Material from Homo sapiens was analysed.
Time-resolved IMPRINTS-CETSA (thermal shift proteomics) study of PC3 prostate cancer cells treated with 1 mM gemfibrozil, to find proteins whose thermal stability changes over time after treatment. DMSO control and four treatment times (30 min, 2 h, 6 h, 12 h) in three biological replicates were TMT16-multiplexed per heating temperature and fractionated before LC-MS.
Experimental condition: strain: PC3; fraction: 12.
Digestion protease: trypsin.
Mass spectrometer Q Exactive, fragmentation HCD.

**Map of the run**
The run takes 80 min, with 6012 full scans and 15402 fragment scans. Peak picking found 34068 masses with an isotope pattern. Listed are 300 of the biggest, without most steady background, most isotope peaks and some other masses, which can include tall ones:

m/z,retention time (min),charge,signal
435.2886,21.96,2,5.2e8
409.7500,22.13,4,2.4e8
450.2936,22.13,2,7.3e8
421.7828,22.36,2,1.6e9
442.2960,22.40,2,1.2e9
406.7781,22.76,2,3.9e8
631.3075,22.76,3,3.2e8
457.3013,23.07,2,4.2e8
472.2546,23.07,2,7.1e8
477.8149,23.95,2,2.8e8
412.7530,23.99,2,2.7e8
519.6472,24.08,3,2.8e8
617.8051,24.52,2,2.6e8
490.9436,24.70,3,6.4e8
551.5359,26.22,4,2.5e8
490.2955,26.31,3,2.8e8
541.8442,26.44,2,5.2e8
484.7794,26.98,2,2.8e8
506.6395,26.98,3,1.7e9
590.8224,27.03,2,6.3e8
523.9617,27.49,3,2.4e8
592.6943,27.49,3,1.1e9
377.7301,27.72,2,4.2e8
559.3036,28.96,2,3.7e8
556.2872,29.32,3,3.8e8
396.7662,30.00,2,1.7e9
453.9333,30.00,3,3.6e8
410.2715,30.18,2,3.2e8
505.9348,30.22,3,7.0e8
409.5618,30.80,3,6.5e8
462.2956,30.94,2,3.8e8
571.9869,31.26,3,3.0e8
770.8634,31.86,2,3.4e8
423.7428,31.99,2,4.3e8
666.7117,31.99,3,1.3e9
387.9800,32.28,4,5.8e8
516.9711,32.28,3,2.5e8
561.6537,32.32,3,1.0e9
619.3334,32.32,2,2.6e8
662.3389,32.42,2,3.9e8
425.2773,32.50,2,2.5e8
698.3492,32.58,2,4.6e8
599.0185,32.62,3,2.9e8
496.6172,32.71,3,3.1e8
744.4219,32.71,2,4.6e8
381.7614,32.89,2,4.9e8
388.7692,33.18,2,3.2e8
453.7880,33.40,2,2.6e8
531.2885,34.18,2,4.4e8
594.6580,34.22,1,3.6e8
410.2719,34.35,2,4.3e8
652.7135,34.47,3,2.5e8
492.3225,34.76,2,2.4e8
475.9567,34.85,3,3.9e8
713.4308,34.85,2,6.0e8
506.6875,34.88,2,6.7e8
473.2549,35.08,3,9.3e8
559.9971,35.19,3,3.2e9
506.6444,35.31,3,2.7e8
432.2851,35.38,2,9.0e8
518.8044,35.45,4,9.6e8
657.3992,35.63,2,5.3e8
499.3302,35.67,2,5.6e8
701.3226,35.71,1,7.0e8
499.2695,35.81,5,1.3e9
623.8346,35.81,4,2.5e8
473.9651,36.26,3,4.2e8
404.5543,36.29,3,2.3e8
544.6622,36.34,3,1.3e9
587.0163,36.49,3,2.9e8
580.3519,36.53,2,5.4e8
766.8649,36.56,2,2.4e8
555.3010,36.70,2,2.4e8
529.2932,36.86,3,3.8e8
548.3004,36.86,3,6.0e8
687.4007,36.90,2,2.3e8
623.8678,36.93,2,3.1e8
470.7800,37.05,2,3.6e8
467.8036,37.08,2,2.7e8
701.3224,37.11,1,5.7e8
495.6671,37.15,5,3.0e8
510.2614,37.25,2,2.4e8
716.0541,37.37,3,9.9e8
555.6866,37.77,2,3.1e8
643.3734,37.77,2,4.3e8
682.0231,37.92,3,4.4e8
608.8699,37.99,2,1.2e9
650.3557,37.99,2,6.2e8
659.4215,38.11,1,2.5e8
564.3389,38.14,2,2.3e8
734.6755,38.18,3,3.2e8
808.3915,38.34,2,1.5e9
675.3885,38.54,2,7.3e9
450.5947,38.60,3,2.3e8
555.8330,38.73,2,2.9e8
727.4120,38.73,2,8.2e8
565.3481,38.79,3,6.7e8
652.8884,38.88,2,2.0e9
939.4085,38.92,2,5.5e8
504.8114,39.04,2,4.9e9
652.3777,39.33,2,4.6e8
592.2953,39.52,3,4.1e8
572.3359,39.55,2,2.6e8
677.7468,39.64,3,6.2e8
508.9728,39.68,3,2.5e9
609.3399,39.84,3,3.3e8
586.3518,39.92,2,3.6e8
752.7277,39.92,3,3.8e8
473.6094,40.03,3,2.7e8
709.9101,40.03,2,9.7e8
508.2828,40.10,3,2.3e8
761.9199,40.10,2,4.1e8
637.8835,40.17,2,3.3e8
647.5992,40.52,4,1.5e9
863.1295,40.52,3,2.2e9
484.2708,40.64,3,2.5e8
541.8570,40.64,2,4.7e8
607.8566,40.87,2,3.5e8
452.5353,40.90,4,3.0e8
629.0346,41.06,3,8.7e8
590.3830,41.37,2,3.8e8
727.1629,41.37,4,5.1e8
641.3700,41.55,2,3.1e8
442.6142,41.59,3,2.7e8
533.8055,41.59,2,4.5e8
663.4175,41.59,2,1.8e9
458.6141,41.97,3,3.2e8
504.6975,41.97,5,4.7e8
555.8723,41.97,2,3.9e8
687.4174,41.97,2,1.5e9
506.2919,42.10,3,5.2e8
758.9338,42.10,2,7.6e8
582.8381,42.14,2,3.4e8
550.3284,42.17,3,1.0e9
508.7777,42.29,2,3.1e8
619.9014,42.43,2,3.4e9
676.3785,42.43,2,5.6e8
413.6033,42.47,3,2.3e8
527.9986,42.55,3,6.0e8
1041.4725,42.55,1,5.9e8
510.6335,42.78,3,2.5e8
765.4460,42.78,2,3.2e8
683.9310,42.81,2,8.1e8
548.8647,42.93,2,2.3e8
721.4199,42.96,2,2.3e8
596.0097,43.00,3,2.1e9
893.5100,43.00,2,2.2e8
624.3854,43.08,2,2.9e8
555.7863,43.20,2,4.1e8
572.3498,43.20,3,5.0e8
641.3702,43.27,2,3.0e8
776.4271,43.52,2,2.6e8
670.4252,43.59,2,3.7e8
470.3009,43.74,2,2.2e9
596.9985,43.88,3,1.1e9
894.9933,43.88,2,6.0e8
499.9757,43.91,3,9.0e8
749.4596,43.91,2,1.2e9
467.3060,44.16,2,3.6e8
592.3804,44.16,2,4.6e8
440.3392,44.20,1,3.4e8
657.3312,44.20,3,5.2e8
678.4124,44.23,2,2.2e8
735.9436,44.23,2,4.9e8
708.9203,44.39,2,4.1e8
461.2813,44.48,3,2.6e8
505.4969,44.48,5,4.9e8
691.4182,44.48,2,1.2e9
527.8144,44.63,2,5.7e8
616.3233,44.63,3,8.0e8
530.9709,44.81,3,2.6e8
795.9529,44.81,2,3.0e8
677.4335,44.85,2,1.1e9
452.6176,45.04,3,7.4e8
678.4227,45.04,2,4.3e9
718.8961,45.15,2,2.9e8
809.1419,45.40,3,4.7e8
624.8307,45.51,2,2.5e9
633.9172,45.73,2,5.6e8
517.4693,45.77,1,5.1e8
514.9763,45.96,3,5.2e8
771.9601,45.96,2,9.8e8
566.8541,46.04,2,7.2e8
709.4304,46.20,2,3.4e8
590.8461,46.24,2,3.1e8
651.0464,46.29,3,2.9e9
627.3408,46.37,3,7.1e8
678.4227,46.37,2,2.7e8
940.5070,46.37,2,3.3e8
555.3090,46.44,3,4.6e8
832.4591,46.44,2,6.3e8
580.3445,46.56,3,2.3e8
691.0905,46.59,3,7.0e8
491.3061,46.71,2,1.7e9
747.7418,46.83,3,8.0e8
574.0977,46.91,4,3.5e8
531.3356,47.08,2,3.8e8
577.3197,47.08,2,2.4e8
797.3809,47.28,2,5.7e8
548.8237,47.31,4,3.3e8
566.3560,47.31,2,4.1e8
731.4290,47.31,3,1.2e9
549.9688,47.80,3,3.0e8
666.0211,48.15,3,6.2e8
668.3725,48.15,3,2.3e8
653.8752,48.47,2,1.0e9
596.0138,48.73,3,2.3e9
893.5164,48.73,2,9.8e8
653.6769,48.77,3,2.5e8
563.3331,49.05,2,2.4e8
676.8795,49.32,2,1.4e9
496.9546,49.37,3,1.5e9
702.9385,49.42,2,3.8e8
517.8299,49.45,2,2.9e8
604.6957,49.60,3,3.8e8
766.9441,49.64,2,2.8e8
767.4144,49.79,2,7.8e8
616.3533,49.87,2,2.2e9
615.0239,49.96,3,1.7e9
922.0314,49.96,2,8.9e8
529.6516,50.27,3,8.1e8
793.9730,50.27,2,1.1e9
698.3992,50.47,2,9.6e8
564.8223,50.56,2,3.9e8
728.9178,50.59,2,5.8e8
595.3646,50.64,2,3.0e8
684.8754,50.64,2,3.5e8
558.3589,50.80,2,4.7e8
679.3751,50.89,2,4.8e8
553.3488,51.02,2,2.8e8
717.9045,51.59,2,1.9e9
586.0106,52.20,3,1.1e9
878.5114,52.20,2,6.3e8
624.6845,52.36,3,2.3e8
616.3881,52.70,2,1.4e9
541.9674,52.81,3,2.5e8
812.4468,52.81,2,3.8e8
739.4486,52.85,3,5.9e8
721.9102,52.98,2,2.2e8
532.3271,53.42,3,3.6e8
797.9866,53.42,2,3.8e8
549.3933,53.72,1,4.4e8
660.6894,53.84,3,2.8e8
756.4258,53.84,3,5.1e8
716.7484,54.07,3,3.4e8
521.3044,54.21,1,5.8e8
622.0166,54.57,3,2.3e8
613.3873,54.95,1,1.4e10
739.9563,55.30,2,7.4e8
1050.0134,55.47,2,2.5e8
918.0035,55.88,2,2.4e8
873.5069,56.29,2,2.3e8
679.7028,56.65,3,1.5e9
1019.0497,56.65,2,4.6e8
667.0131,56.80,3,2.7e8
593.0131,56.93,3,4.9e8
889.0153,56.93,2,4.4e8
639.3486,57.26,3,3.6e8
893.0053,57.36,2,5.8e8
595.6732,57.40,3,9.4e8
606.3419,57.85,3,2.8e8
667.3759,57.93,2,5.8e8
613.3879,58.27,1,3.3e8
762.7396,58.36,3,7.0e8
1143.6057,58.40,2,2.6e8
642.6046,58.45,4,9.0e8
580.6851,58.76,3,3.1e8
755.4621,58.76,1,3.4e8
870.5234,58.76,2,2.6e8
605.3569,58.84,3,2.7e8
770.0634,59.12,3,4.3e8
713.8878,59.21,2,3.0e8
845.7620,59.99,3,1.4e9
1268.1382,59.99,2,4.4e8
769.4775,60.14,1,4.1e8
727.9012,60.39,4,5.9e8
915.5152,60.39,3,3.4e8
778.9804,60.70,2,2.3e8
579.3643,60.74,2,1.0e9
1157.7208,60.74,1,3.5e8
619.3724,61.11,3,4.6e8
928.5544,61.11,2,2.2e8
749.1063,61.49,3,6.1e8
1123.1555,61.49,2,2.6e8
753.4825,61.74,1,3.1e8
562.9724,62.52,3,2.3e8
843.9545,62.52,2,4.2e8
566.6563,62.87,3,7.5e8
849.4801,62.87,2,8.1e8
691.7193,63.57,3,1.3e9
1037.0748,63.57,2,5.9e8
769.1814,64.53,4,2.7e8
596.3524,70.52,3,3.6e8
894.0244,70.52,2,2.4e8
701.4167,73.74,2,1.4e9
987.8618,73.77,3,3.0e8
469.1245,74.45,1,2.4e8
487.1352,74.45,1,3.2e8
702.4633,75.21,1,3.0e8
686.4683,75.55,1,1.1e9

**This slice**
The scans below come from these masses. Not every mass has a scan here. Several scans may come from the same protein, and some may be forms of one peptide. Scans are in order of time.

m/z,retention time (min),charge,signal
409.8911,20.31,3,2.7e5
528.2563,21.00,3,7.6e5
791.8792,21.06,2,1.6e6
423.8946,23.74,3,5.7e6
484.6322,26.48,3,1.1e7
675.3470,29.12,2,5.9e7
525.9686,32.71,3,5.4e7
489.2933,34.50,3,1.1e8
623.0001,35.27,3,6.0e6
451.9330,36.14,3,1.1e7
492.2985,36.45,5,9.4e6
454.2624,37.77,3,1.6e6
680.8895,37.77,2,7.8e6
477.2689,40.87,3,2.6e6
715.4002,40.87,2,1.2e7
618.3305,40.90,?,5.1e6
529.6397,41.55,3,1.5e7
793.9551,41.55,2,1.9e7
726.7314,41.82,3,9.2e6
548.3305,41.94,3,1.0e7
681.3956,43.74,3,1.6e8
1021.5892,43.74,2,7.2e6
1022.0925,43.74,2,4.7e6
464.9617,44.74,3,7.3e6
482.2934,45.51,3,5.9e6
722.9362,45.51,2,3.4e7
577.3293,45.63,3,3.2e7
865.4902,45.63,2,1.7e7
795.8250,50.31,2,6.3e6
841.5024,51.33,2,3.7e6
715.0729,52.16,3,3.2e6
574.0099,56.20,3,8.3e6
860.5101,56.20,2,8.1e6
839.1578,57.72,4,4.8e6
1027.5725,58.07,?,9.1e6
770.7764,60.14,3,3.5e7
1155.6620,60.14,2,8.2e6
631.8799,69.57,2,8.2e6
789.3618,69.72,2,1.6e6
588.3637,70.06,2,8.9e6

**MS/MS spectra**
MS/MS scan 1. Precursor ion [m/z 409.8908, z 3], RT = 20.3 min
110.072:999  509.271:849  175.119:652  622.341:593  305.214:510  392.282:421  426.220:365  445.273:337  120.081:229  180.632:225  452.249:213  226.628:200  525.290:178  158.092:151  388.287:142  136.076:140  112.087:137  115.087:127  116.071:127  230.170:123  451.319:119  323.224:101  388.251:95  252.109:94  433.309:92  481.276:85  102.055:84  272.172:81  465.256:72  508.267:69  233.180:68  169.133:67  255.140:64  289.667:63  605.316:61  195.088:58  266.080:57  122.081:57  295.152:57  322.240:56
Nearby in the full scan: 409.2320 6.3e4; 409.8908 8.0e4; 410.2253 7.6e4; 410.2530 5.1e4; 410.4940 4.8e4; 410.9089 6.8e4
Leading candidate: [TMTpro]-M[Oxidation]GPPVGGHR (probable, 95%)
Source protein: Heterogeneous nuclear ribonucleoprotein L (HNRNPL, P14866)
Ion assignments: 110.072: imm H, 112.087: imm R-NH3, 158.092: y1-NH3, 175.119: y1, 195.088: int GH, 252.109: int GGH, 295.152: y2-NH3, 305.214: cleaved tag, 426.220: y4, 445.273: b2-CH4SO, 452.249: b1, 481.276: a2, 508.267: y5-NH3, 509.271: b2, 525.290: y5, 605.316: y6-NH3, 622.341: y6

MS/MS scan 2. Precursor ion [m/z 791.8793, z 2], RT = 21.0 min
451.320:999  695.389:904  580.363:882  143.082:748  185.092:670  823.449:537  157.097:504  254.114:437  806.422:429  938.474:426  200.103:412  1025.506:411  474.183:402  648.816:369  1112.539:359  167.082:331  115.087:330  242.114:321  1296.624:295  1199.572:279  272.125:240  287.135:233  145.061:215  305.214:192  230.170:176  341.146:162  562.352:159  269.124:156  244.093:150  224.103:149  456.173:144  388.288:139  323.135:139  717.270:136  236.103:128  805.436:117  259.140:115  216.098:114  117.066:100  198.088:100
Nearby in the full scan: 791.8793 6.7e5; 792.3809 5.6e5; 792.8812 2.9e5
Leading candidate: AAGSPSSSDQDEK[TMTpro] (secure, 99%)
Source protein: Protein PRRC2C (PRRC2C, Q9Y520)
Ion assignments: 115.087: a2, 117.066: int GS-CO, 143.082: b2, 145.061: int GS, 157.097: int SP-CO, 167.082: int SP-H2O, 185.092: int SP, 198.088: int AGS-H2O, 200.103: b3, 216.098: int AGS, 224.103: int GSP-H2O, 242.114: int GSP, 244.093: int DQ, 254.114: int SPS-H2O, 259.140: a4, 269.124: b4-H2O, 272.125: int SPS, 287.135: b4, 305.214: cleaved tag, 451.320: y1, 474.183: int PSSSD, 562.352: y2-H2O, 580.363: y2, 648.816: y9++, 695.389: y3, 805.436: y4-H2O, 806.422: y4-NH3, 823.449: y4, 938.474: y5, 1025.506: y6, 1112.539: y7, 1199.572: y8, 1296.624: y9

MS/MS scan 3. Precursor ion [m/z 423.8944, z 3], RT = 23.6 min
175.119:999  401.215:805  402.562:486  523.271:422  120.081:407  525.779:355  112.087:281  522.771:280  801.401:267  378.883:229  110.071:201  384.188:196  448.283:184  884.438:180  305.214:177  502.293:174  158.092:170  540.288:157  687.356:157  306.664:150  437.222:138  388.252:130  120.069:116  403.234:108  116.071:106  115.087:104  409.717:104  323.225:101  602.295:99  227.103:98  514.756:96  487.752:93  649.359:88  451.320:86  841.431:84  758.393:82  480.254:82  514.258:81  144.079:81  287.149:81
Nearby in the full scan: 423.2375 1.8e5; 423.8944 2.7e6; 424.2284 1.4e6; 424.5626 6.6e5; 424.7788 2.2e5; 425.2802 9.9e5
Leading candidate: [TMTpro]-M[Oxidation]NFRPER (secure, 99%)
Source protein: Prolyl endopeptidase-like (PREPL, Q4J6C6)
Ion assignments: 112.087: imm R-NH3, 120.081: imm F, 158.092: y1-NH3, 175.119: y1, 305.214: cleaved tag, 384.188: y3-NH3, 401.215: y3, 402.562: precursor-CH4SO+++, 409.717: y6++, 502.293: b2-CH4SO, 540.288: y4-NH3, 649.359: b3-CH4SO, 687.356: y5-NH3, 801.401: y6-NH3

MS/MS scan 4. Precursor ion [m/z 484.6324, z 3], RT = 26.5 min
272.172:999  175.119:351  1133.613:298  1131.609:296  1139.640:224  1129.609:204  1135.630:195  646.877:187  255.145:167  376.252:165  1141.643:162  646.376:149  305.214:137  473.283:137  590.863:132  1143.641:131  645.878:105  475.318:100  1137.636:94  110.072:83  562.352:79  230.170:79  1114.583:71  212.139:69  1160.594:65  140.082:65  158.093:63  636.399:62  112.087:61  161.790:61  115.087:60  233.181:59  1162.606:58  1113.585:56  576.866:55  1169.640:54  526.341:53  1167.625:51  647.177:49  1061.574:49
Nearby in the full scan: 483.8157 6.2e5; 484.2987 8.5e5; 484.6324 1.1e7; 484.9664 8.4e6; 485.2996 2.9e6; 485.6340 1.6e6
Leading candidate: [TMTpro]-AVSGK[TMTpro]EPR (secure, 99%)
Source protein: 26S proteasome non-ATPase regulatory subunit 3 (PSMD3, O43242)
Ion assignments: 112.087: imm R-NH3, 158.093: y1-NH3, 175.119: y1, 255.145: y2-NH3, 272.172: y2, 305.214: cleaved tag, 376.252: b1, 475.318: b2, 526.341: b5++, 562.352: b3, 590.863: b6++

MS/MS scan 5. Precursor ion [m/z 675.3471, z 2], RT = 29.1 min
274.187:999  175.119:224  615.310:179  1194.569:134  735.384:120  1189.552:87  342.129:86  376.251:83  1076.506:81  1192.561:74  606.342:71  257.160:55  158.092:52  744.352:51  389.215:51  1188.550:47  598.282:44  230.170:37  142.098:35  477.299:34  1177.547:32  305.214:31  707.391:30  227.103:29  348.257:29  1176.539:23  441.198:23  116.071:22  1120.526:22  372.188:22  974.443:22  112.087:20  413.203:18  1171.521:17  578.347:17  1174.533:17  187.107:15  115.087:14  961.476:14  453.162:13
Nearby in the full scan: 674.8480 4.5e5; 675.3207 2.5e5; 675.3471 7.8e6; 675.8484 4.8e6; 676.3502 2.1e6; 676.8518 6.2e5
Leading candidate: [TMTpro]-ATEEPEDVR (secure, 99%)
Source protein: Protein PRRC2C (PRRC2C, Q9Y520)
Ion assignments: 112.087: imm R-NH3, 158.092: y1-NH3, 175.119: y1, 227.103: int EP, 257.160: y2-NH3, 274.187: y2, 305.214: cleaved tag, 342.129: int PED, 348.257: a1, 372.188: y3-NH3, 376.251: b1, 389.215: y3, 441.198: int PEDV, 477.299: b2, 578.347: a3, 598.282: y5-NH3, 606.342: b3, 615.310: y5, 707.391: a4, 735.384: b4, 744.352: y6, 961.476: b6, 974.443: y8, 1076.506: b7

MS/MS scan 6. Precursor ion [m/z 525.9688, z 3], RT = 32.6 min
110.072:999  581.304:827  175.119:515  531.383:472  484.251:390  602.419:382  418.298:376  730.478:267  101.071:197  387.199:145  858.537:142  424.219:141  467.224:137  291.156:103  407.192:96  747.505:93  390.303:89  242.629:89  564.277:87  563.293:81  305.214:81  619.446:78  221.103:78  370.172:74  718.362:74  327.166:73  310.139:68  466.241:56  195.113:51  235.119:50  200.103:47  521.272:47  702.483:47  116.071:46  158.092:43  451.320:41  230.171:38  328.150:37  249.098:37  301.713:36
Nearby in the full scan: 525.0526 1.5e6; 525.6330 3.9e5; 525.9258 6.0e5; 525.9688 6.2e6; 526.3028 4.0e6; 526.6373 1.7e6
Leading candidate: [TMTpro]-LLAQQHPPPDR (secure, 99%)
Source protein: Protein PRRC2C (PRRC2C, Q9Y520)
Ion assignments: 101.071: imm Q, 110.072: imm H, 158.092: y1-NH3, 175.119: y1, 195.113: int PP, 200.103: int AQ, 235.119: int HP, 242.629: y4++, 291.156: y5++, 305.214: cleaved tag, 310.139: int PPD, 370.172: y3-NH3, 387.199: y3, 390.303: a1, 407.192: int PPPD, 418.298: b1, 466.241: y4-H2O, 467.224: y4-NH3, 484.251: y4, 531.383: b2, 563.293: y5-H2O, 564.277: y5-NH3, 581.304: y5, 602.419: b3, 702.483: a4, 718.362: y6, 730.478: b4, 858.537: b5

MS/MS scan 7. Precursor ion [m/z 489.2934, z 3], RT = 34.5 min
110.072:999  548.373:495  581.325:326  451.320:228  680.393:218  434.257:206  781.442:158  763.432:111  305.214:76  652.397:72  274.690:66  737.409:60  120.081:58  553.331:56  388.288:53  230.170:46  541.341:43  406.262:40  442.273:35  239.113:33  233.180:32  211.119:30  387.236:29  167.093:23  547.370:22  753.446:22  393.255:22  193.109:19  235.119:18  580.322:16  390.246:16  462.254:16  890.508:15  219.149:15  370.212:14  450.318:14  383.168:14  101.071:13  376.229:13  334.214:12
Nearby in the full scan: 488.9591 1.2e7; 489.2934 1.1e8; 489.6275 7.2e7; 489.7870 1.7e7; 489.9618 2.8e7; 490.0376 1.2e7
Leading candidate: [TMTpro]-EFVTHPK[TMTpro] (secure, 99%)
Source protein: Cytosol aminopeptidase (LAP3, P28838)
Ion assignments: 110.072: imm H, 120.081: imm F, 211.119: int TH-CO, 235.119: int HP, 239.113: int TH, 274.690: y2++, 305.214: cleaved tag, 406.262: a1, 434.257: b1, 451.320: y1, 548.373: y2, 553.331: a2, 581.325: b2, 652.397: a3, 680.393: b3, 753.446: a4, 763.432: b4-H2O, 781.442: b4

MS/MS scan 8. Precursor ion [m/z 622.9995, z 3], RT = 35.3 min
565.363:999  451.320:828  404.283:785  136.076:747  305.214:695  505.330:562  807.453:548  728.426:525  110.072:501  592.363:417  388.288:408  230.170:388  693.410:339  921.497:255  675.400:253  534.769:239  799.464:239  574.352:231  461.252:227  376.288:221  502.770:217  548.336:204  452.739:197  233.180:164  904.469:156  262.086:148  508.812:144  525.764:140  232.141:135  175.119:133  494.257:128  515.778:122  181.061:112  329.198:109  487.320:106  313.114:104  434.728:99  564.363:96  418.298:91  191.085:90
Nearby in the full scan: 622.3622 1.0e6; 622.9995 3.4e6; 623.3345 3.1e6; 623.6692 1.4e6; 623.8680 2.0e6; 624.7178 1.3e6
Leading candidate: [TMTpro]-VTSTNNM[Oxidation]AYNK[TMTpro] (secure, 99%)
Source protein: PDZ and LIM domain protein 5 (PDLIM5, Q96HC4)
Ion assignments: 136.076: imm Y, 262.086: int NM[Oxidation], 305.214: cleaved tag, 376.288: a1, 404.283: b1, 451.320: y1, 487.320: b2-H2O, 505.330: b2, 548.336: y2-NH3, 564.363: a3, 565.363: y2, 574.352: b3-H2O, 592.363: b3, 675.400: b4-H2O, 693.410: b4, 728.426: y3, 799.464: y4, 807.453: b5, 904.469: b6-NH3, 921.497: b6

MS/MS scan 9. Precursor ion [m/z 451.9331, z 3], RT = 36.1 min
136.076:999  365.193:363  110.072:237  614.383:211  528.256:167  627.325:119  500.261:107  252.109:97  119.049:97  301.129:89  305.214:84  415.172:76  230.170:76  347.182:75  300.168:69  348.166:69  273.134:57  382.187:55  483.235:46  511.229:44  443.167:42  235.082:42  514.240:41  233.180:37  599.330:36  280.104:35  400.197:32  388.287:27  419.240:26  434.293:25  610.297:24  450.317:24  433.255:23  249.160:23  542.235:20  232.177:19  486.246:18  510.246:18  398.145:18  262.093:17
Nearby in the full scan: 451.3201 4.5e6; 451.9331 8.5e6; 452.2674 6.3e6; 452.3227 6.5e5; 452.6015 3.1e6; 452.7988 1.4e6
Leading candidate: LNHYVLYK[TMTpro] (probable, 95%)
Source protein: 26S proteasome non-ATPase regulatory subunit 3 (PSMD3, O43242)
Ion assignments: 110.072: imm H, 136.076: imm Y, 252.109: int NH, 273.134: int HY-CO, 301.129: int HY, 305.214: cleaved tag, 347.182: b3-H2O, 348.166: b3-NH3, 365.193: b3, 400.197: int HYV, 415.172: int NHY, 434.293: y1-NH3, 500.261: a4, 510.246: b4-H2O, 511.229: b4-NH3, 514.240: int NHYV, 528.256: b4, 599.330: a5, 610.297: b5-NH3, 614.383: y2, 627.325: b5

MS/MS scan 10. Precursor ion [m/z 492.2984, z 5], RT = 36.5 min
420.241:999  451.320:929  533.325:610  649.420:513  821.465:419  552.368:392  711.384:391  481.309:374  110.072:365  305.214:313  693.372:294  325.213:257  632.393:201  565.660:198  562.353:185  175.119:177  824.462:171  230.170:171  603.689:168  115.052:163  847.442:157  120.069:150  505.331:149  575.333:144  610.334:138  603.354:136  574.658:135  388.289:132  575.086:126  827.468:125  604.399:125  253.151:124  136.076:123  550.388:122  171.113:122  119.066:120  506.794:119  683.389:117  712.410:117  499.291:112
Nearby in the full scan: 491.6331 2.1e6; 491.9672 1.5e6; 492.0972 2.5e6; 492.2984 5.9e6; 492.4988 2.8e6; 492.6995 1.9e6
Leading candidate: [TMTpro]-DLVIERPRPDSRPAVK[TMTpro] as its M+1 isotope (probable, 85%)
Source protein: Protein PRRC2C (PRRC2C, Q9Y520)
Ion assignments: 305.214: cleaved tag, 420.241: b1, 451.320: y1, 481.309: y6++, 499.291: b10+++, 505.331: a2, 533.325: b2, 550.388: y2, 604.399: a3, 632.393: b3

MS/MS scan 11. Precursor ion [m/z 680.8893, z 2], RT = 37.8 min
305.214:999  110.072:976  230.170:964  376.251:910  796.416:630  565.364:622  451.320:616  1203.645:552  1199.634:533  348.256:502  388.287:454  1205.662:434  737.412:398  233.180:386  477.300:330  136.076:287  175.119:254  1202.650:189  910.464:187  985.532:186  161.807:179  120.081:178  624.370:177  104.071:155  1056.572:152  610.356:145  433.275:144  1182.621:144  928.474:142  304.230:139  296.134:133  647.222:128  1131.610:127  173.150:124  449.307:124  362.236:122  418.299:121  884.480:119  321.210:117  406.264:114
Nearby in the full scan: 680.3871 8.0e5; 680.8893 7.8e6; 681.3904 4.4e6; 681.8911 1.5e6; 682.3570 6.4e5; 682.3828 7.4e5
Leading candidate: [TMTpro]-ATFGDNK[TMTpro] (secure, 98%)
Source protein: Prolyl endopeptidase-like (PREPL, Q4J6C6)
Ion assignments: 120.081: imm F, 305.214: cleaved tag, 348.256: a1, 376.251: b1, 449.307: a2, 451.320: y1, 477.300: b2, 565.364: y2, 624.370: b3, 737.412: y4, 796.416: b5, 884.480: y5, 910.464: b6, 985.532: y6

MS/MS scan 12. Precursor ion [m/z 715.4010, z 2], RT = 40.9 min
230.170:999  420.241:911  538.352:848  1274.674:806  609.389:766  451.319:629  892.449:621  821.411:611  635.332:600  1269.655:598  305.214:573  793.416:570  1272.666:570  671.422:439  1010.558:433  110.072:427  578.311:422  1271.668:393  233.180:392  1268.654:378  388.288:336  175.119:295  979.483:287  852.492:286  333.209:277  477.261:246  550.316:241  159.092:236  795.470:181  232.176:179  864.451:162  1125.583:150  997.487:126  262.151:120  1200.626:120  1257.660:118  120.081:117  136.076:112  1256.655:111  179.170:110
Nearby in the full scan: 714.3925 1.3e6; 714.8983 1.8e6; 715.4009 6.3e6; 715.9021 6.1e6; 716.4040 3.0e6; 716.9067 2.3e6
Leading candidate: [TMTpro]-DGTGWASK[TMTpro] (secure, 99%)
Source protein: Protein PRRC2C (PRRC2C, Q9Y520) (or a close relative)
Ion assignments: 159.092: imm W, 305.214: cleaved tag, 420.241: b1, 451.319: y1, 477.261: b2, 538.352: y2, 550.316: a3, 578.311: b3, 609.389: y3, 635.332: b4, 793.416: a5, 795.470: y4, 821.411: b5, 852.492: y5, 864.451: a6, 892.449: b6, 979.483: b7, 1010.558: y7

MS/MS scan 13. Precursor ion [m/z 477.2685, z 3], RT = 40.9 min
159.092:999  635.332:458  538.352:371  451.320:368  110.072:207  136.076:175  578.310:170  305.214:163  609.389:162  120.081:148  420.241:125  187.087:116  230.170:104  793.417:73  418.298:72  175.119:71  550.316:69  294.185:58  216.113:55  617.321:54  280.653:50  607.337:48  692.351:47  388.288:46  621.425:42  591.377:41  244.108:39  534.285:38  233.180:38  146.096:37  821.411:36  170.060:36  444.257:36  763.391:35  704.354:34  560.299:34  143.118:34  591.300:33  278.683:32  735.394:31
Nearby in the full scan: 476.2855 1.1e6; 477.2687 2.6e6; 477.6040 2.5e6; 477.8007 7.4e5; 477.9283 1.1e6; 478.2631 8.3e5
The same neutral mass as scan 12, in a different charge state and at about the same time. Shared peaks include scan 12's b1, b3, b4, b5, y1, y2 and y3.
Leading candidate: [TMTpro]-DGTGWASK[TMTpro] (secure, 99%)
Source protein: Protein PRRC2C (PRRC2C, Q9Y520) (or a close relative)
Ion assignments: 159.092: imm W, 216.113: int GW-CO, 244.108: int GW, 305.214: cleaved tag, 420.241: b1, 451.320: y1, 538.352: y2, 550.316: a3, 560.299: b3-H2O, 578.310: b3, 591.377: y3-H2O, 607.337: a4, 609.389: y3, 617.321: b4-H2O, 635.332: b4, 793.417: a5, 821.411: b5

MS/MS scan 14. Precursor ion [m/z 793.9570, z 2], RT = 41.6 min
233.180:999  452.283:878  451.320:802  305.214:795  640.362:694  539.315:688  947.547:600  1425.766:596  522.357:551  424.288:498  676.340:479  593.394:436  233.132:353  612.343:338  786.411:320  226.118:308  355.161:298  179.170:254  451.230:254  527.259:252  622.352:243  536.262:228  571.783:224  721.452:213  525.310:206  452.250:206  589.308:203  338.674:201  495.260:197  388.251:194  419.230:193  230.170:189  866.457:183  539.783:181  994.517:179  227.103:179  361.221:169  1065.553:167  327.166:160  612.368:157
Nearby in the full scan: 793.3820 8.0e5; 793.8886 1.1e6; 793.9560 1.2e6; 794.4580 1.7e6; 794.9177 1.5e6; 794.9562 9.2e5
Leading candidate: [TMTpro]-FSTPEQAAK[TMTpro] (secure, 99%)
Source protein: Heterogeneous nuclear ribonucleoprotein L (HNRNPL, P14866)
Ion assignments: 227.103: int PE, 305.214: cleaved tag, 355.161: int PEQ, 424.288: a1, 451.320: y1, 452.283: b1, 522.357: y2, 539.315: b2, 593.394: y3, 612.368: a3, 622.352: b3-H2O, 640.362: b3, 721.452: y4, 866.457: b5, 947.547: y6, 994.517: b6, 1065.553: b7

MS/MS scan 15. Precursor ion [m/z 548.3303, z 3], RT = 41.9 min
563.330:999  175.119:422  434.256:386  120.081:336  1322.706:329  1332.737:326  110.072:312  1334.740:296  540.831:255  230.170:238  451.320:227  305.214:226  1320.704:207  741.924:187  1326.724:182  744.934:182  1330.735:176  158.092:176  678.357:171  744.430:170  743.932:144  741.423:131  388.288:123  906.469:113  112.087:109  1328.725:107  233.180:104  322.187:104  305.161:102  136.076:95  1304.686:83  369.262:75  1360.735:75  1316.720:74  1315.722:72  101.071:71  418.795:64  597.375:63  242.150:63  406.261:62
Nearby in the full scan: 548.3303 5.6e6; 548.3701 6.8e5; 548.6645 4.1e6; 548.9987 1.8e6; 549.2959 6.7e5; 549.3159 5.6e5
Leading candidate: [TMTpro]-K[TMTpro]VEDLQFR (secure, 99%)
Source protein: CAP-Gly domain-containing linker protein 1 (CLIP1, P30622) (or a close relative)
Ion assignments: 101.071: imm Q, 112.087: imm R-NH3, 120.081: imm F, 158.092: y1-NH3, 175.119: y1, 305.161: y2-NH3, 305.214: cleaved tag, 322.187: y2, 369.262: b1++, 418.795: b2++, 540.831: b4++, 563.330: y4, 597.375: b5++, 678.357: y5, 906.469: y7

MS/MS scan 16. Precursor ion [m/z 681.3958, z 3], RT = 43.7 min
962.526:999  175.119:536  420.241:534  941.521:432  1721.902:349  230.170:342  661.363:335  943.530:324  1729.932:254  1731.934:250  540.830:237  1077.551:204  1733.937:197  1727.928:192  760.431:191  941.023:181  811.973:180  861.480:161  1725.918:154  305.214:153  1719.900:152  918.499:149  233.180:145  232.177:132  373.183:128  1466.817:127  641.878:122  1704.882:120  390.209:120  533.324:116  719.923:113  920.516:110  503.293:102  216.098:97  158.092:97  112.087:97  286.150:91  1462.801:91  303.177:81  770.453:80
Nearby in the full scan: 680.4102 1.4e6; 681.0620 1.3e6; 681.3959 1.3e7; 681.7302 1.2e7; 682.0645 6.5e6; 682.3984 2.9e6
Leading candidate: [TMTpro]-DIK[TMTpro]DTTVGTLSQR (secure, 99%)
Source protein: 26S proteasome non-ATPase regulatory subunit 7 (PSMD7, P51665)
Ion assignments: 112.087: imm R-NH3, 158.092: y1-NH3, 175.119: y1, 216.098: int SQ, 286.150: y2-NH3, 303.177: y2, 305.214: cleaved tag, 373.183: y3-NH3, 390.209: y3, 420.241: b1, 503.293: y4, 533.324: b2, 540.830: b4++, 641.878: b6++, 661.363: y6, 719.923: b8++, 760.431: y7, 770.453: b9++, 811.973: y12++, 861.480: y8, 962.526: y9, 1077.551: y10

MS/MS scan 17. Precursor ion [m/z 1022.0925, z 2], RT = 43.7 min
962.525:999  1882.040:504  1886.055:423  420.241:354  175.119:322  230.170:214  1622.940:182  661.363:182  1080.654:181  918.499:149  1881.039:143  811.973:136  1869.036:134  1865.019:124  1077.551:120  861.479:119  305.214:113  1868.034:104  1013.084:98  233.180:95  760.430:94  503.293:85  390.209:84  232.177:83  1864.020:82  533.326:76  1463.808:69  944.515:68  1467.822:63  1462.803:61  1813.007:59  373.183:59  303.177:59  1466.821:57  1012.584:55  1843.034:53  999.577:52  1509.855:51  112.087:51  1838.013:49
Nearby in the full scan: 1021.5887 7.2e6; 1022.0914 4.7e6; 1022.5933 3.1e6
Leading candidate: [TMTpro]-DIK[TMTpro]DTTVGTLSQR as its M+1 isotope (secure, 99%)
Source protein: 26S proteasome non-ATPase regulatory subunit 7 (PSMD7, P51665)
Ion assignments: 112.087: imm R-NH3, 175.119: y1, 303.177: y2, 305.214: cleaved tag, 373.183: y3-NH3, 390.209: y3, 420.241: b1, 503.293: y4, 533.326: b2, 661.363: y6, 760.430: y7, 811.973: y12++, 861.479: y8, 944.515: y9-H2O, 962.525: y9, 1012.584: precursor-H2O++, 1013.084: precursor-NH3++, 1077.551: y10, 1080.654: b4, 1509.855: y11, 1622.940: y12

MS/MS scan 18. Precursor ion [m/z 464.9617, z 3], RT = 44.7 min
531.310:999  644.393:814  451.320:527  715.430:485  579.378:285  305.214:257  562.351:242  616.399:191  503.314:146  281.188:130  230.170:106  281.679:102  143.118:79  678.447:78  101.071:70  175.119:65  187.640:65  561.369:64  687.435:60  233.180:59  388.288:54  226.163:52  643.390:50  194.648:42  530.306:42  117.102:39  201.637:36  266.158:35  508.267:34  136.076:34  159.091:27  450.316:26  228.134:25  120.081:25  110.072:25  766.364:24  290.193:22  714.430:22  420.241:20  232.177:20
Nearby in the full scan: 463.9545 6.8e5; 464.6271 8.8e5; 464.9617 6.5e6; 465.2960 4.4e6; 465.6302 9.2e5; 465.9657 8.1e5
Leading candidate: [TMTpro]-PELAVQK[TMTpro] (secure, 98%)
Source protein: 26S proteasome non-ATPase regulatory subunit 7 (PSMD7, P51665)
Ion assignments: 101.071: imm Q, 226.163: y1++, 228.134: int VQ, 281.679: y2-NH3++, 290.193: y2++, 305.214: cleaved tag, 451.320: y1, 503.314: a2, 531.310: b2, 561.369: y2-H2O, 562.351: y2-NH3, 579.378: y2, 616.399: a3, 644.393: b3, 678.447: y3, 687.435: a4, 715.430: b4

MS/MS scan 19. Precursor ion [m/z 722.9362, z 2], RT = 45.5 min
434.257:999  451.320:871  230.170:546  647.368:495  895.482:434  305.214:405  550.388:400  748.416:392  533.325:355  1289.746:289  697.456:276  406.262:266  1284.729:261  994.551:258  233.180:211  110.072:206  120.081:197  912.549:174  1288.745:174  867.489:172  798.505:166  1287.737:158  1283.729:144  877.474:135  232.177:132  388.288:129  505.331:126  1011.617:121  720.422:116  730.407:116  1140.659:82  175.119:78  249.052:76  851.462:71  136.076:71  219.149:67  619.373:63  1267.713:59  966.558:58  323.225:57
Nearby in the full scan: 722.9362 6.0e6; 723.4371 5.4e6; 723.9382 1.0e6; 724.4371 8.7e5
Leading candidate: [TMTpro]-EVNTFVK[TMTpro] (secure, 99%)
Source protein: Deoxyguanosine kinase, mitochondrial (DGUOK, Q16854)
Ion assignments: 120.081: imm F, 305.214: cleaved tag, 406.262: a1, 434.257: b1, 451.320: y1, 505.331: a2, 533.325: b2, 550.388: y2, 619.373: a3, 647.368: b3, 697.456: y3, 720.422: a4, 730.407: b4-H2O, 748.416: b4, 798.505: y4, 867.489: a5, 877.474: b5-H2O, 895.482: b5, 912.549: y5, 966.558: a6, 994.551: b6, 1011.617: y6

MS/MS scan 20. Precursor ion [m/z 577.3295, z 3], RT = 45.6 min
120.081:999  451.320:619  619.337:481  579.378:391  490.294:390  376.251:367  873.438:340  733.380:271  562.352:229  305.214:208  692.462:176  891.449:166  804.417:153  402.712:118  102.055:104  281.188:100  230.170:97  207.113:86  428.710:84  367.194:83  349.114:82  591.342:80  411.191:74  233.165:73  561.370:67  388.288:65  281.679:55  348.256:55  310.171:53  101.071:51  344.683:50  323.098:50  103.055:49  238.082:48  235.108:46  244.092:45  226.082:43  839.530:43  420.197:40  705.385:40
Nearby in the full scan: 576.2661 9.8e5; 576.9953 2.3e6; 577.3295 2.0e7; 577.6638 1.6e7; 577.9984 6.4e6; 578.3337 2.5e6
Leading candidate: [TMTpro]-ANENASFLQK[TMTpro] (secure, 99%)
Source protein: CAP-Gly domain-containing linker protein 1 (CLIP1, P30622)
Ion assignments: 101.071: imm Q, 102.055: imm E, 120.081: imm F, 207.113: int SF-CO, 226.082: int NE-H2O, 235.108: int SF, 244.092: int NE, 281.679: y2-NH3++, 305.214: cleaved tag, 348.256: a1, 376.251: b1, 451.320: y1, 490.294: b2, 561.370: y2-H2O, 562.352: y2-NH3, 579.378: y2, 591.342: a3, 619.337: b3, 692.462: y3, 705.385: a4, 733.380: b4, 804.417: b5, 839.530: y4, 873.438: b6-H2O, 891.449: b6

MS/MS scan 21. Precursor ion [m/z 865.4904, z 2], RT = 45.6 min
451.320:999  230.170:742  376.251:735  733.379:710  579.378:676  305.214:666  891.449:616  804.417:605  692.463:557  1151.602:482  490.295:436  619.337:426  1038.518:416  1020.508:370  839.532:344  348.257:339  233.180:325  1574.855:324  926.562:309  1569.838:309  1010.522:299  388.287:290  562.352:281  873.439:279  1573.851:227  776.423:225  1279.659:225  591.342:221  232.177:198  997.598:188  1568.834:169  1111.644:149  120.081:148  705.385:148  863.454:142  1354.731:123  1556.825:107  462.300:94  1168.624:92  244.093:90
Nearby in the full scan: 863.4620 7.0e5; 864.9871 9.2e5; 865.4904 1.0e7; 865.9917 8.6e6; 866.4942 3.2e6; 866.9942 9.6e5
The same neutral mass as scan 20, at another charge and at about the same time. Recurring here: that scan's b3, b4, b5, b6, y1, y2, y3 and y4.
Leading candidate: [TMTpro]-ANENASFLQK[TMTpro] (secure, 99%)
Source protein: CAP-Gly domain-containing linker protein 1 (CLIP1, P30622)
Ion assignments: 120.081: imm F, 244.093: int NE, 305.214: cleaved tag, 348.257: a1, 376.251: b1, 451.320: y1, 462.300: a2, 490.295: b2, 562.352: y2-NH3, 579.378: y2, 591.342: a3, 619.337: b3, 692.463: y3, 705.385: a4, 733.379: b4, 776.423: a5, 804.417: b5, 839.532: y4, 863.454: a6, 873.439: b6-H2O, 891.449: b6, 926.562: y5, 997.598: y6, 1010.522: a7, 1020.508: b7-H2O, 1038.518: b7, 1111.644: y7, 1151.602: b8, 1279.659: b9, 1354.731: y9

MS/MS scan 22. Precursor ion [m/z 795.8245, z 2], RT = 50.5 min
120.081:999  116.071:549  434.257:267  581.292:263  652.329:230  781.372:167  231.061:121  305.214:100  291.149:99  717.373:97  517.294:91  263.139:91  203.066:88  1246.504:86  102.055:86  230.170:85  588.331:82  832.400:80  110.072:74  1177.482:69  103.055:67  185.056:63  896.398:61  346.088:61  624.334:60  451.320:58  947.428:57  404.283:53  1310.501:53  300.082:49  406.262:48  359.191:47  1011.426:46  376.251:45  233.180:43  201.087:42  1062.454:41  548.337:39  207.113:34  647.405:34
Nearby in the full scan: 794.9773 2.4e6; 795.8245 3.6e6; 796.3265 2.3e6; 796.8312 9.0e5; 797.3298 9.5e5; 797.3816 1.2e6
Leading candidate: [TMTpro]-EM[Oxidation]AEDDDDSFP (secure, 99%)
Source protein: 26S proteasome non-ATPase regulatory subunit 3 (PSMD3, O43242)
Ion assignments: 102.055: imm E, 116.071: y1, 120.081: imm F, 185.056: int DS-H2O, 201.087: int AE, 203.066: int DS, 231.061: int DD, 263.139: y2, 305.214: cleaved tag, 346.088: int DDD, 406.262: a1, 434.257: b1, 517.294: b2-CH4SO, 581.292: b2, 588.331: b3-CH4SO, 624.334: a3, 652.329: b3, 717.373: b4-CH4SO, 781.372: b4, 832.400: b5-CH4SO, 896.398: b5, 947.428: b6-CH4SO, 1011.426: b6, 1062.454: b7-CH4SO, 1177.482: b8-CH4SO, 1310.501: b9-H2O

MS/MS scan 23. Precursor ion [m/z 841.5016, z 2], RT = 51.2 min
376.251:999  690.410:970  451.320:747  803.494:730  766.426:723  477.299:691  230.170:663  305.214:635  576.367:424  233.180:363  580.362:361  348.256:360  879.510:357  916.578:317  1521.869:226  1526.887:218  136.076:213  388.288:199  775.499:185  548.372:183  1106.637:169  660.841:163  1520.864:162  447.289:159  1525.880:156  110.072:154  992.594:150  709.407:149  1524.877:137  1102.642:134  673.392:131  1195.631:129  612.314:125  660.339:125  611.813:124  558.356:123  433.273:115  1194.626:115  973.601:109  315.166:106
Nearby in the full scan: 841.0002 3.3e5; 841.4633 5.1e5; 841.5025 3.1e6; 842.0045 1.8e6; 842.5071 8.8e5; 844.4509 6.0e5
Leading candidate: [TMTpro]-ATVNLLGEEK[TMTpro] (secure, 99%)
Source protein: Receptor expression-enhancing protein 5 (REEP5, Q00765)
Ion assignments: 305.214: cleaved tag, 315.166: int TVN, 348.256: a1, 376.251: b1, 451.320: y1, 477.299: b2, 548.372: a3, 558.356: b3-H2O, 576.367: b3, 580.362: y2, 690.410: b4, 709.407: y3, 766.426: y4, 775.499: a5, 803.494: b5, 879.510: y5, 916.578: b6, 973.601: b7, 992.594: y6, 1102.642: b8, 1106.637: y7

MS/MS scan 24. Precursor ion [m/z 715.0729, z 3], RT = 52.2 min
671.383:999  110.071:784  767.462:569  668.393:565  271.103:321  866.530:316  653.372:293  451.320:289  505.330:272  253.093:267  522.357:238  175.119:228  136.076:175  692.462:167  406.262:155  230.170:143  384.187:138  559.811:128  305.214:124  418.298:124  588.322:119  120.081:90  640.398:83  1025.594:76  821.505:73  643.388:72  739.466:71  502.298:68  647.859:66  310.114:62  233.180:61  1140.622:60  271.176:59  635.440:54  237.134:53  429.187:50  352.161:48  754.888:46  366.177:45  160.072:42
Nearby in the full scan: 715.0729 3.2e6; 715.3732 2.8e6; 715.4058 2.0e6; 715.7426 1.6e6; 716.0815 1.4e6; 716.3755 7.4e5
Leading candidate: [TMTpro]-TVYVVHDGFEGLAK[TMTpro] (secure, 99%)
Source protein: ATP-dependent 6-phosphofructokinase, liver type (PFKL, P17858)
Ion assignments: 110.071: imm H, 120.081: imm F, 136.076: imm Y, 237.134: int VH, 253.093: int HD, 305.214: cleaved tag, 310.114: int HDG, 352.161: int VHD, 406.262: b1, 451.320: y1, 502.298: b6++, 505.330: b2, 522.357: y2, 559.811: b7++, 588.322: b8++, 635.440: y3, 640.398: a3, 668.393: b3, 692.462: y4, 739.466: a4, 754.888: b11++, 767.462: b4, 821.505: y5, 866.530: b5, 1025.594: y7, 1140.622: y8

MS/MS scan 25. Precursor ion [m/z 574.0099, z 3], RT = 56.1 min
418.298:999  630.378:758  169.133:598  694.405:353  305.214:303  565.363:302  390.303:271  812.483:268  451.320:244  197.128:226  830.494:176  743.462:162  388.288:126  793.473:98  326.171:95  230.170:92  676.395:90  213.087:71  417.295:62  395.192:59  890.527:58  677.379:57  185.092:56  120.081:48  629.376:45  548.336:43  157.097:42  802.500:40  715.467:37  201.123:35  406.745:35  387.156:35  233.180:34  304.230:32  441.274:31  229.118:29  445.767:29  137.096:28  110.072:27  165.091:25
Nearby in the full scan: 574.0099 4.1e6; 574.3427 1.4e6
Leading candidate: [TMTpro]-LPDLSPVENK[TMTpro] (secure, 99%)
Source protein: Protein PRRC2C (PRRC2C, Q9Y520)
Ion assignments: 157.097: int SP-CO, 169.133: int PV-CO, 185.092: int SP, 197.128: int PV, 201.123: int LS, 213.087: int PD, 229.118: int DL, 305.214: cleaved tag, 326.171: int PDL, 390.303: a1, 418.298: b1, 445.767: y5++, 451.320: y1, 548.336: y2-NH3, 565.363: y2, 630.378: b3, 676.395: y3-H2O, 677.379: y3-NH3, 694.405: y3, 715.467: a4, 743.462: b4, 793.473: y4, 802.500: a5, 812.483: b5-H2O, 830.494: b5, 890.527: y5

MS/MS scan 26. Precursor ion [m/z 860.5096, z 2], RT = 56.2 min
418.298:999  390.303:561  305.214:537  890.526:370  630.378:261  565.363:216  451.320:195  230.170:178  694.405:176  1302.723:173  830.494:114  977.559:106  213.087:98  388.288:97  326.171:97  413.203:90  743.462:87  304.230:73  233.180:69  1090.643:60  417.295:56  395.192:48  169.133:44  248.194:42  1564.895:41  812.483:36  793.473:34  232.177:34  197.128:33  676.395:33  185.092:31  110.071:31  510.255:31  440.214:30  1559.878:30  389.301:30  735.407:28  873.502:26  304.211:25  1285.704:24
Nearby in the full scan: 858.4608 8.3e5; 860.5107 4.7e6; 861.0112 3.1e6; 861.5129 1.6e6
The same neutral mass as scan 25, at another charge and at about the same time. The peaks in common include that scan's b3, b4, b5, y1, y2, y3, y4 and y5.
Leading candidate: [TMTpro]-LPDLSPVENK[TMTpro] (secure, 99%)
Source protein: Protein PRRC2C (PRRC2C, Q9Y520)
Ion assignments: 169.133: int PV-CO, 185.092: int SP, 197.128: int PV, 213.087: int PD, 305.214: cleaved tag, 326.171: int PDL, 390.303: a1, 413.203: int PDLS, 418.298: b1, 440.214: int PVEN, 451.320: y1, 510.255: int PDLSP, 565.363: y2, 630.378: b3, 676.395: y3-H2O, 694.405: y3, 743.462: b4, 793.473: y4, 812.483: b5-H2O, 830.494: b5, 873.502: y5-NH3, 890.526: y5, 977.559: y6, 1090.643: y7, 1285.704: y9-NH3, 1302.723: y9

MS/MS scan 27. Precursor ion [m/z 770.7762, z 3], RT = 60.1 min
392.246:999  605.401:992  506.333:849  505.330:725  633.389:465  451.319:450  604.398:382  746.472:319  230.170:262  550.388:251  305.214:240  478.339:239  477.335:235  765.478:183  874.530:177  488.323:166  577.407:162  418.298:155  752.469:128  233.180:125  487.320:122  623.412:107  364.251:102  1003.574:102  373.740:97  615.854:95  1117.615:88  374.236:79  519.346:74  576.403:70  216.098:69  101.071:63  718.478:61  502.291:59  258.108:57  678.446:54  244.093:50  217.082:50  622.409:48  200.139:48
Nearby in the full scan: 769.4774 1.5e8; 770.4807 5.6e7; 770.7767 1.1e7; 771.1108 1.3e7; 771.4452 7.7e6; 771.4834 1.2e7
Leading candidate: [TMTpro]-LTNLQENLSEVSQVK[TMTpro] (secure, 99%)
Source protein: CAP-Gly domain-containing linker protein 1 (CLIP1, P30622)
Ion assignments: 101.071: imm Q, 305.214: cleaved tag, 374.236: y4-H2O++, 418.298: b1, 451.319: y1, 519.346: b2, 550.388: y2, 633.389: b3, 678.446: y3, 718.478: a4, 746.472: b4, 765.478: y4, 874.530: b5, 1003.574: b6, 1117.615: b7

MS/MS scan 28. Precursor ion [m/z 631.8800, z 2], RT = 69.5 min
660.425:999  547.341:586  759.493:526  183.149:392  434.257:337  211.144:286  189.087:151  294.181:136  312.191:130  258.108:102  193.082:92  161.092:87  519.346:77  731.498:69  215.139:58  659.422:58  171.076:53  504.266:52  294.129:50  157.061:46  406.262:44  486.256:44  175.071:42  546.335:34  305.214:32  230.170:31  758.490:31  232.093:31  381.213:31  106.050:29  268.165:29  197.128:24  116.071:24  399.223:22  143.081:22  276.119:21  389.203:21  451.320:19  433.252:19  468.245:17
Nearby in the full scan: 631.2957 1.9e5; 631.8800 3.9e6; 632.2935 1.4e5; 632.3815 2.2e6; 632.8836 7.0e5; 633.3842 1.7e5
Leading candidate: [TMTpro]-ELLVPLTSS (secure, 99%)
Source protein: Prefoldin subunit 5 (PFDN5, Q99471)
Ion assignments: 106.050: y1, 161.092: int TS-CO, 171.076: int TS-H2O, 175.071: y2-H2O, 183.149: int PL-CO, 189.087: int TS, 193.082: y2, 197.128: int VP, 211.144: int PL, 215.139: int LT, 276.119: y3-H2O, 294.129: y3, 294.181: int PLT-H2O, 305.214: cleaved tag, 312.191: int PLT, 389.203: y4-H2O, 399.223: int PLTS, 406.262: a1, 434.257: b1, 486.256: y5-H2O, 504.266: y5, 519.346: a2, 547.341: b2, 660.425: b3, 731.498: a4, 759.493: b4

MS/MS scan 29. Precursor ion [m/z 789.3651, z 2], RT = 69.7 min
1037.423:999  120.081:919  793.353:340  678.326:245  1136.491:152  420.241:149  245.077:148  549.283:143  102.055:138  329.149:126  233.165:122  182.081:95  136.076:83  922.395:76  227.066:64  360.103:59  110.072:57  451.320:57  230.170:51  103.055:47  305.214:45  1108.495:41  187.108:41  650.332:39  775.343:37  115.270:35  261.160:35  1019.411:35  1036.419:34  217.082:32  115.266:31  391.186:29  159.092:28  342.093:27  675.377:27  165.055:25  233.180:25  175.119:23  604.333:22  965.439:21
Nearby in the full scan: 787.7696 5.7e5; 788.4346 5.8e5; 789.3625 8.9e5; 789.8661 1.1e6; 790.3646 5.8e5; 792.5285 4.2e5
Leading candidate: [TMTpro]-DEEDEDVLFY (secure, 99%)
Source protein: Prolyl endopeptidase-like (PREPL, Q4J6C6)
Ion assignments: 102.055: imm E, 120.081: imm F, 136.076: imm Y, 182.081: y1, 217.082: int ED-CO, 227.066: int ED-H2O, 233.165: int LF-CO, 245.077: int ED, 261.160: int LF, 305.214: cleaved tag, 329.149: y2, 342.093: int DED-H2O, 360.103: int DED, 420.241: b1, 549.283: b2, 650.332: a3, 678.326: b3, 775.343: b4-H2O, 793.353: b4, 922.395: b5, 1019.411: b6-H2O, 1037.423: b6, 1108.495: a7, 1136.491: b7

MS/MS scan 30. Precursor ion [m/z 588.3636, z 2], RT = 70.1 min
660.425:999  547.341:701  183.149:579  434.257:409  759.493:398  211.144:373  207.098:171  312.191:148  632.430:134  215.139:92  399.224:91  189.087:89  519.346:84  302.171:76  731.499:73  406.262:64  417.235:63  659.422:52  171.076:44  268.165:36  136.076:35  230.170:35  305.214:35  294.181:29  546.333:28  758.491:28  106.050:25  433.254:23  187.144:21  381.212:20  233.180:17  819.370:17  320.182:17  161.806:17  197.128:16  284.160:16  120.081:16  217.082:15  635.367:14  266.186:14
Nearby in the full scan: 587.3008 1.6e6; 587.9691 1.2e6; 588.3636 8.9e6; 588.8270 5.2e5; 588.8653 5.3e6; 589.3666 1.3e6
Against scan 28, the neutral mass is about 87.03 Da lighter. The peaks in common include that scan's b1, b2, b3, b4 and y1. Moved by the same mass: that scan's y3 to 207.098 (y2 here), y5 to 417.235 (y4 here).
Leading candidate: [TMTpro]-ELLVPLTS (secure, 99%)
Source protein: Prefoldin subunit 5 (PFDN5, Q99471)
Ion assignments: 106.050: y1, 183.149: int PL-CO, 187.144: int LT-CO, 189.087: y2-H2O, 197.128: int VP, 207.098: y2, 211.144: int PL, 215.139: int LT, 294.181: int PLT-H2O, 302.171: y3-H2O, 305.214: cleaved tag, 312.191: int PLT, 320.182: y3, 399.224: y4-H2O, 406.262: a1, 417.235: y4, 434.257: b1, 519.346: a2, 547.341: b2, 632.430: a3, 660.425: b3, 731.499: a4, 759.493: b4

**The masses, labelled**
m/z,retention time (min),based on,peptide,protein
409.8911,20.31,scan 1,[TMTpro]-M[Oxidation]GPPVGGHR,HNRNPL
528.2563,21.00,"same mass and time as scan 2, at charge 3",AAGSPSSSDQDEK[TMTpro],PRRC2C
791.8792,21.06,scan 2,AAGSPSSSDQDEK[TMTpro],PRRC2C
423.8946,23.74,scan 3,[TMTpro]-M[Oxidation]NFRPER,PREPL
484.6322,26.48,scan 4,[TMTpro]-AVSGK[TMTpro]EPR,PSMD3
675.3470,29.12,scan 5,[TMTpro]-ATEEPEDVR,PRRC2C
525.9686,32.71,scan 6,[TMTpro]-LLAQQHPPPDR,PRRC2C
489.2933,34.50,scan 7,[TMTpro]-EFVTHPK[TMTpro],LAP3
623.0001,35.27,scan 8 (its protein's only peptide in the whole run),[TMTpro]-VTSTNNM[Oxidation]AYNK[TMTpro],PDLIM5 (rests on one peptide)
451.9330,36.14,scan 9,LNHYVLYK[TMTpro],PSMD3
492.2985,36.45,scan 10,[TMTpro]-DLVIERPRPDSRPAVK[TMTpro] as its M+1 isotope,PRRC2C
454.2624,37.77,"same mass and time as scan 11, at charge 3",[TMTpro]-ATFGDNK[TMTpro],PREPL
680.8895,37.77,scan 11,[TMTpro]-ATFGDNK[TMTpro],PREPL
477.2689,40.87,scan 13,[TMTpro]-DGTGWASK[TMTpro],PRRC2C (or a close relative)
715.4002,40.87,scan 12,[TMTpro]-DGTGWASK[TMTpro],PRRC2C (or a close relative)
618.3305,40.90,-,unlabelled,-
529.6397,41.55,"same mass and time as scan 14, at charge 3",[TMTpro]-FSTPEQAAK[TMTpro],HNRNPL
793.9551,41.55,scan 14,[TMTpro]-FSTPEQAAK[TMTpro],HNRNPL
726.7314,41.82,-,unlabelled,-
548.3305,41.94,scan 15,[TMTpro]-K[TMTpro]VEDLQFR,CLIP1 (or a close relative)
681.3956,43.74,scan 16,[TMTpro]-DIK[TMTpro]DTTVGTLSQR,PSMD7
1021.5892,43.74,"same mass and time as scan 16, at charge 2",[TMTpro]-DIK[TMTpro]DTTVGTLSQR,PSMD7
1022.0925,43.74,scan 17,[TMTpro]-DIK[TMTpro]DTTVGTLSQR as its M+1 isotope,PSMD7
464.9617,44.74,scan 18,[TMTpro]-PELAVQK[TMTpro],PSMD7
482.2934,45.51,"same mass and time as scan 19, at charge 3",[TMTpro]-EVNTFVK[TMTpro],DGUOK
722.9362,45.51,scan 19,[TMTpro]-EVNTFVK[TMTpro],DGUOK
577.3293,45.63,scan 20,[TMTpro]-ANENASFLQK[TMTpro],CLIP1
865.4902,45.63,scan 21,[TMTpro]-ANENASFLQK[TMTpro],CLIP1
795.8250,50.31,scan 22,[TMTpro]-EM[Oxidation]AEDDDDSFP,PSMD3
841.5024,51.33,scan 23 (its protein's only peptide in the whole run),[TMTpro]-ATVNLLGEEK[TMTpro],REEP5 (rests on one peptide)
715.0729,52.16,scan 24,[TMTpro]-TVYVVHDGFEGLAK[TMTpro],PFKL
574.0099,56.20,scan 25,[TMTpro]-LPDLSPVENK[TMTpro],PRRC2C
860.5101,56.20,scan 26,[TMTpro]-LPDLSPVENK[TMTpro],PRRC2C
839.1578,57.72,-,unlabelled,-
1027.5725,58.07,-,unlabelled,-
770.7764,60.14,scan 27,[TMTpro]-LTNLQENLSEVSQVK[TMTpro],CLIP1
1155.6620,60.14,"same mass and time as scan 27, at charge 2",[TMTpro]-LTNLQENLSEVSQVK[TMTpro],CLIP1
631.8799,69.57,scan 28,[TMTpro]-ELLVPLTSS,PFDN5
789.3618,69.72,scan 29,[TMTpro]-DEEDEDVLFY,PREPL
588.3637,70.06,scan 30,[TMTpro]-ELLVPLTS,PFDN5

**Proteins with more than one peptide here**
- Scans 1 and 14: 2 peptides of Heterogeneous nuclear ribonucleoprotein L (HNRNPL, P14866). These scans cover residues 345-353 and 485-493 of its 589 residues.
- Scans 2, 5, 6, 10, 12, 13, 25 and 26: 6 peptides of Protein PRRC2C (PRRC2C, Q9Y520). These scans cover residues 80-87, 184-196, 412-422, 825-833, 1145-1160 and 2101-2110 of its 2896 residues. 1 of the peptides could also come from a close relative.
- Scans 3, 11 and 29: 3 peptides of Prolyl endopeptidase-like (PREPL, Q4J6C6). These scans cover residues 210-219, 233-239 and 488-494 of its 727 residues.
- Scans 4, 9 and 22: 3 peptides of 26S proteasome non-ATPase regulatory subunit 3 (PSMD3, O43242). These scans cover residues 85-92, 108-115 and 524-534 of its 534 residues.
- Scans 15, 20, 21 and 27: 3 peptides of CAP-Gly domain-containing linker protein 1 (CLIP1, P30622). These scans cover residues 437-444, 832-846 and 968-977 of its 1438 residues. 1 of the peptides could also come from a close relative.
- Scans 16, 17 and 18: 2 peptides of 26S proteasome non-ATPase regulatory subunit 7 (PSMD7, P51665). These scans cover residues 2-8 and 178-190 of its 324 residues.
- Scans 28 and 30: 2 peptides of Prefoldin subunit 5 (PFDN5, Q99471). These scans cover residues 61-69 of its 154 residues.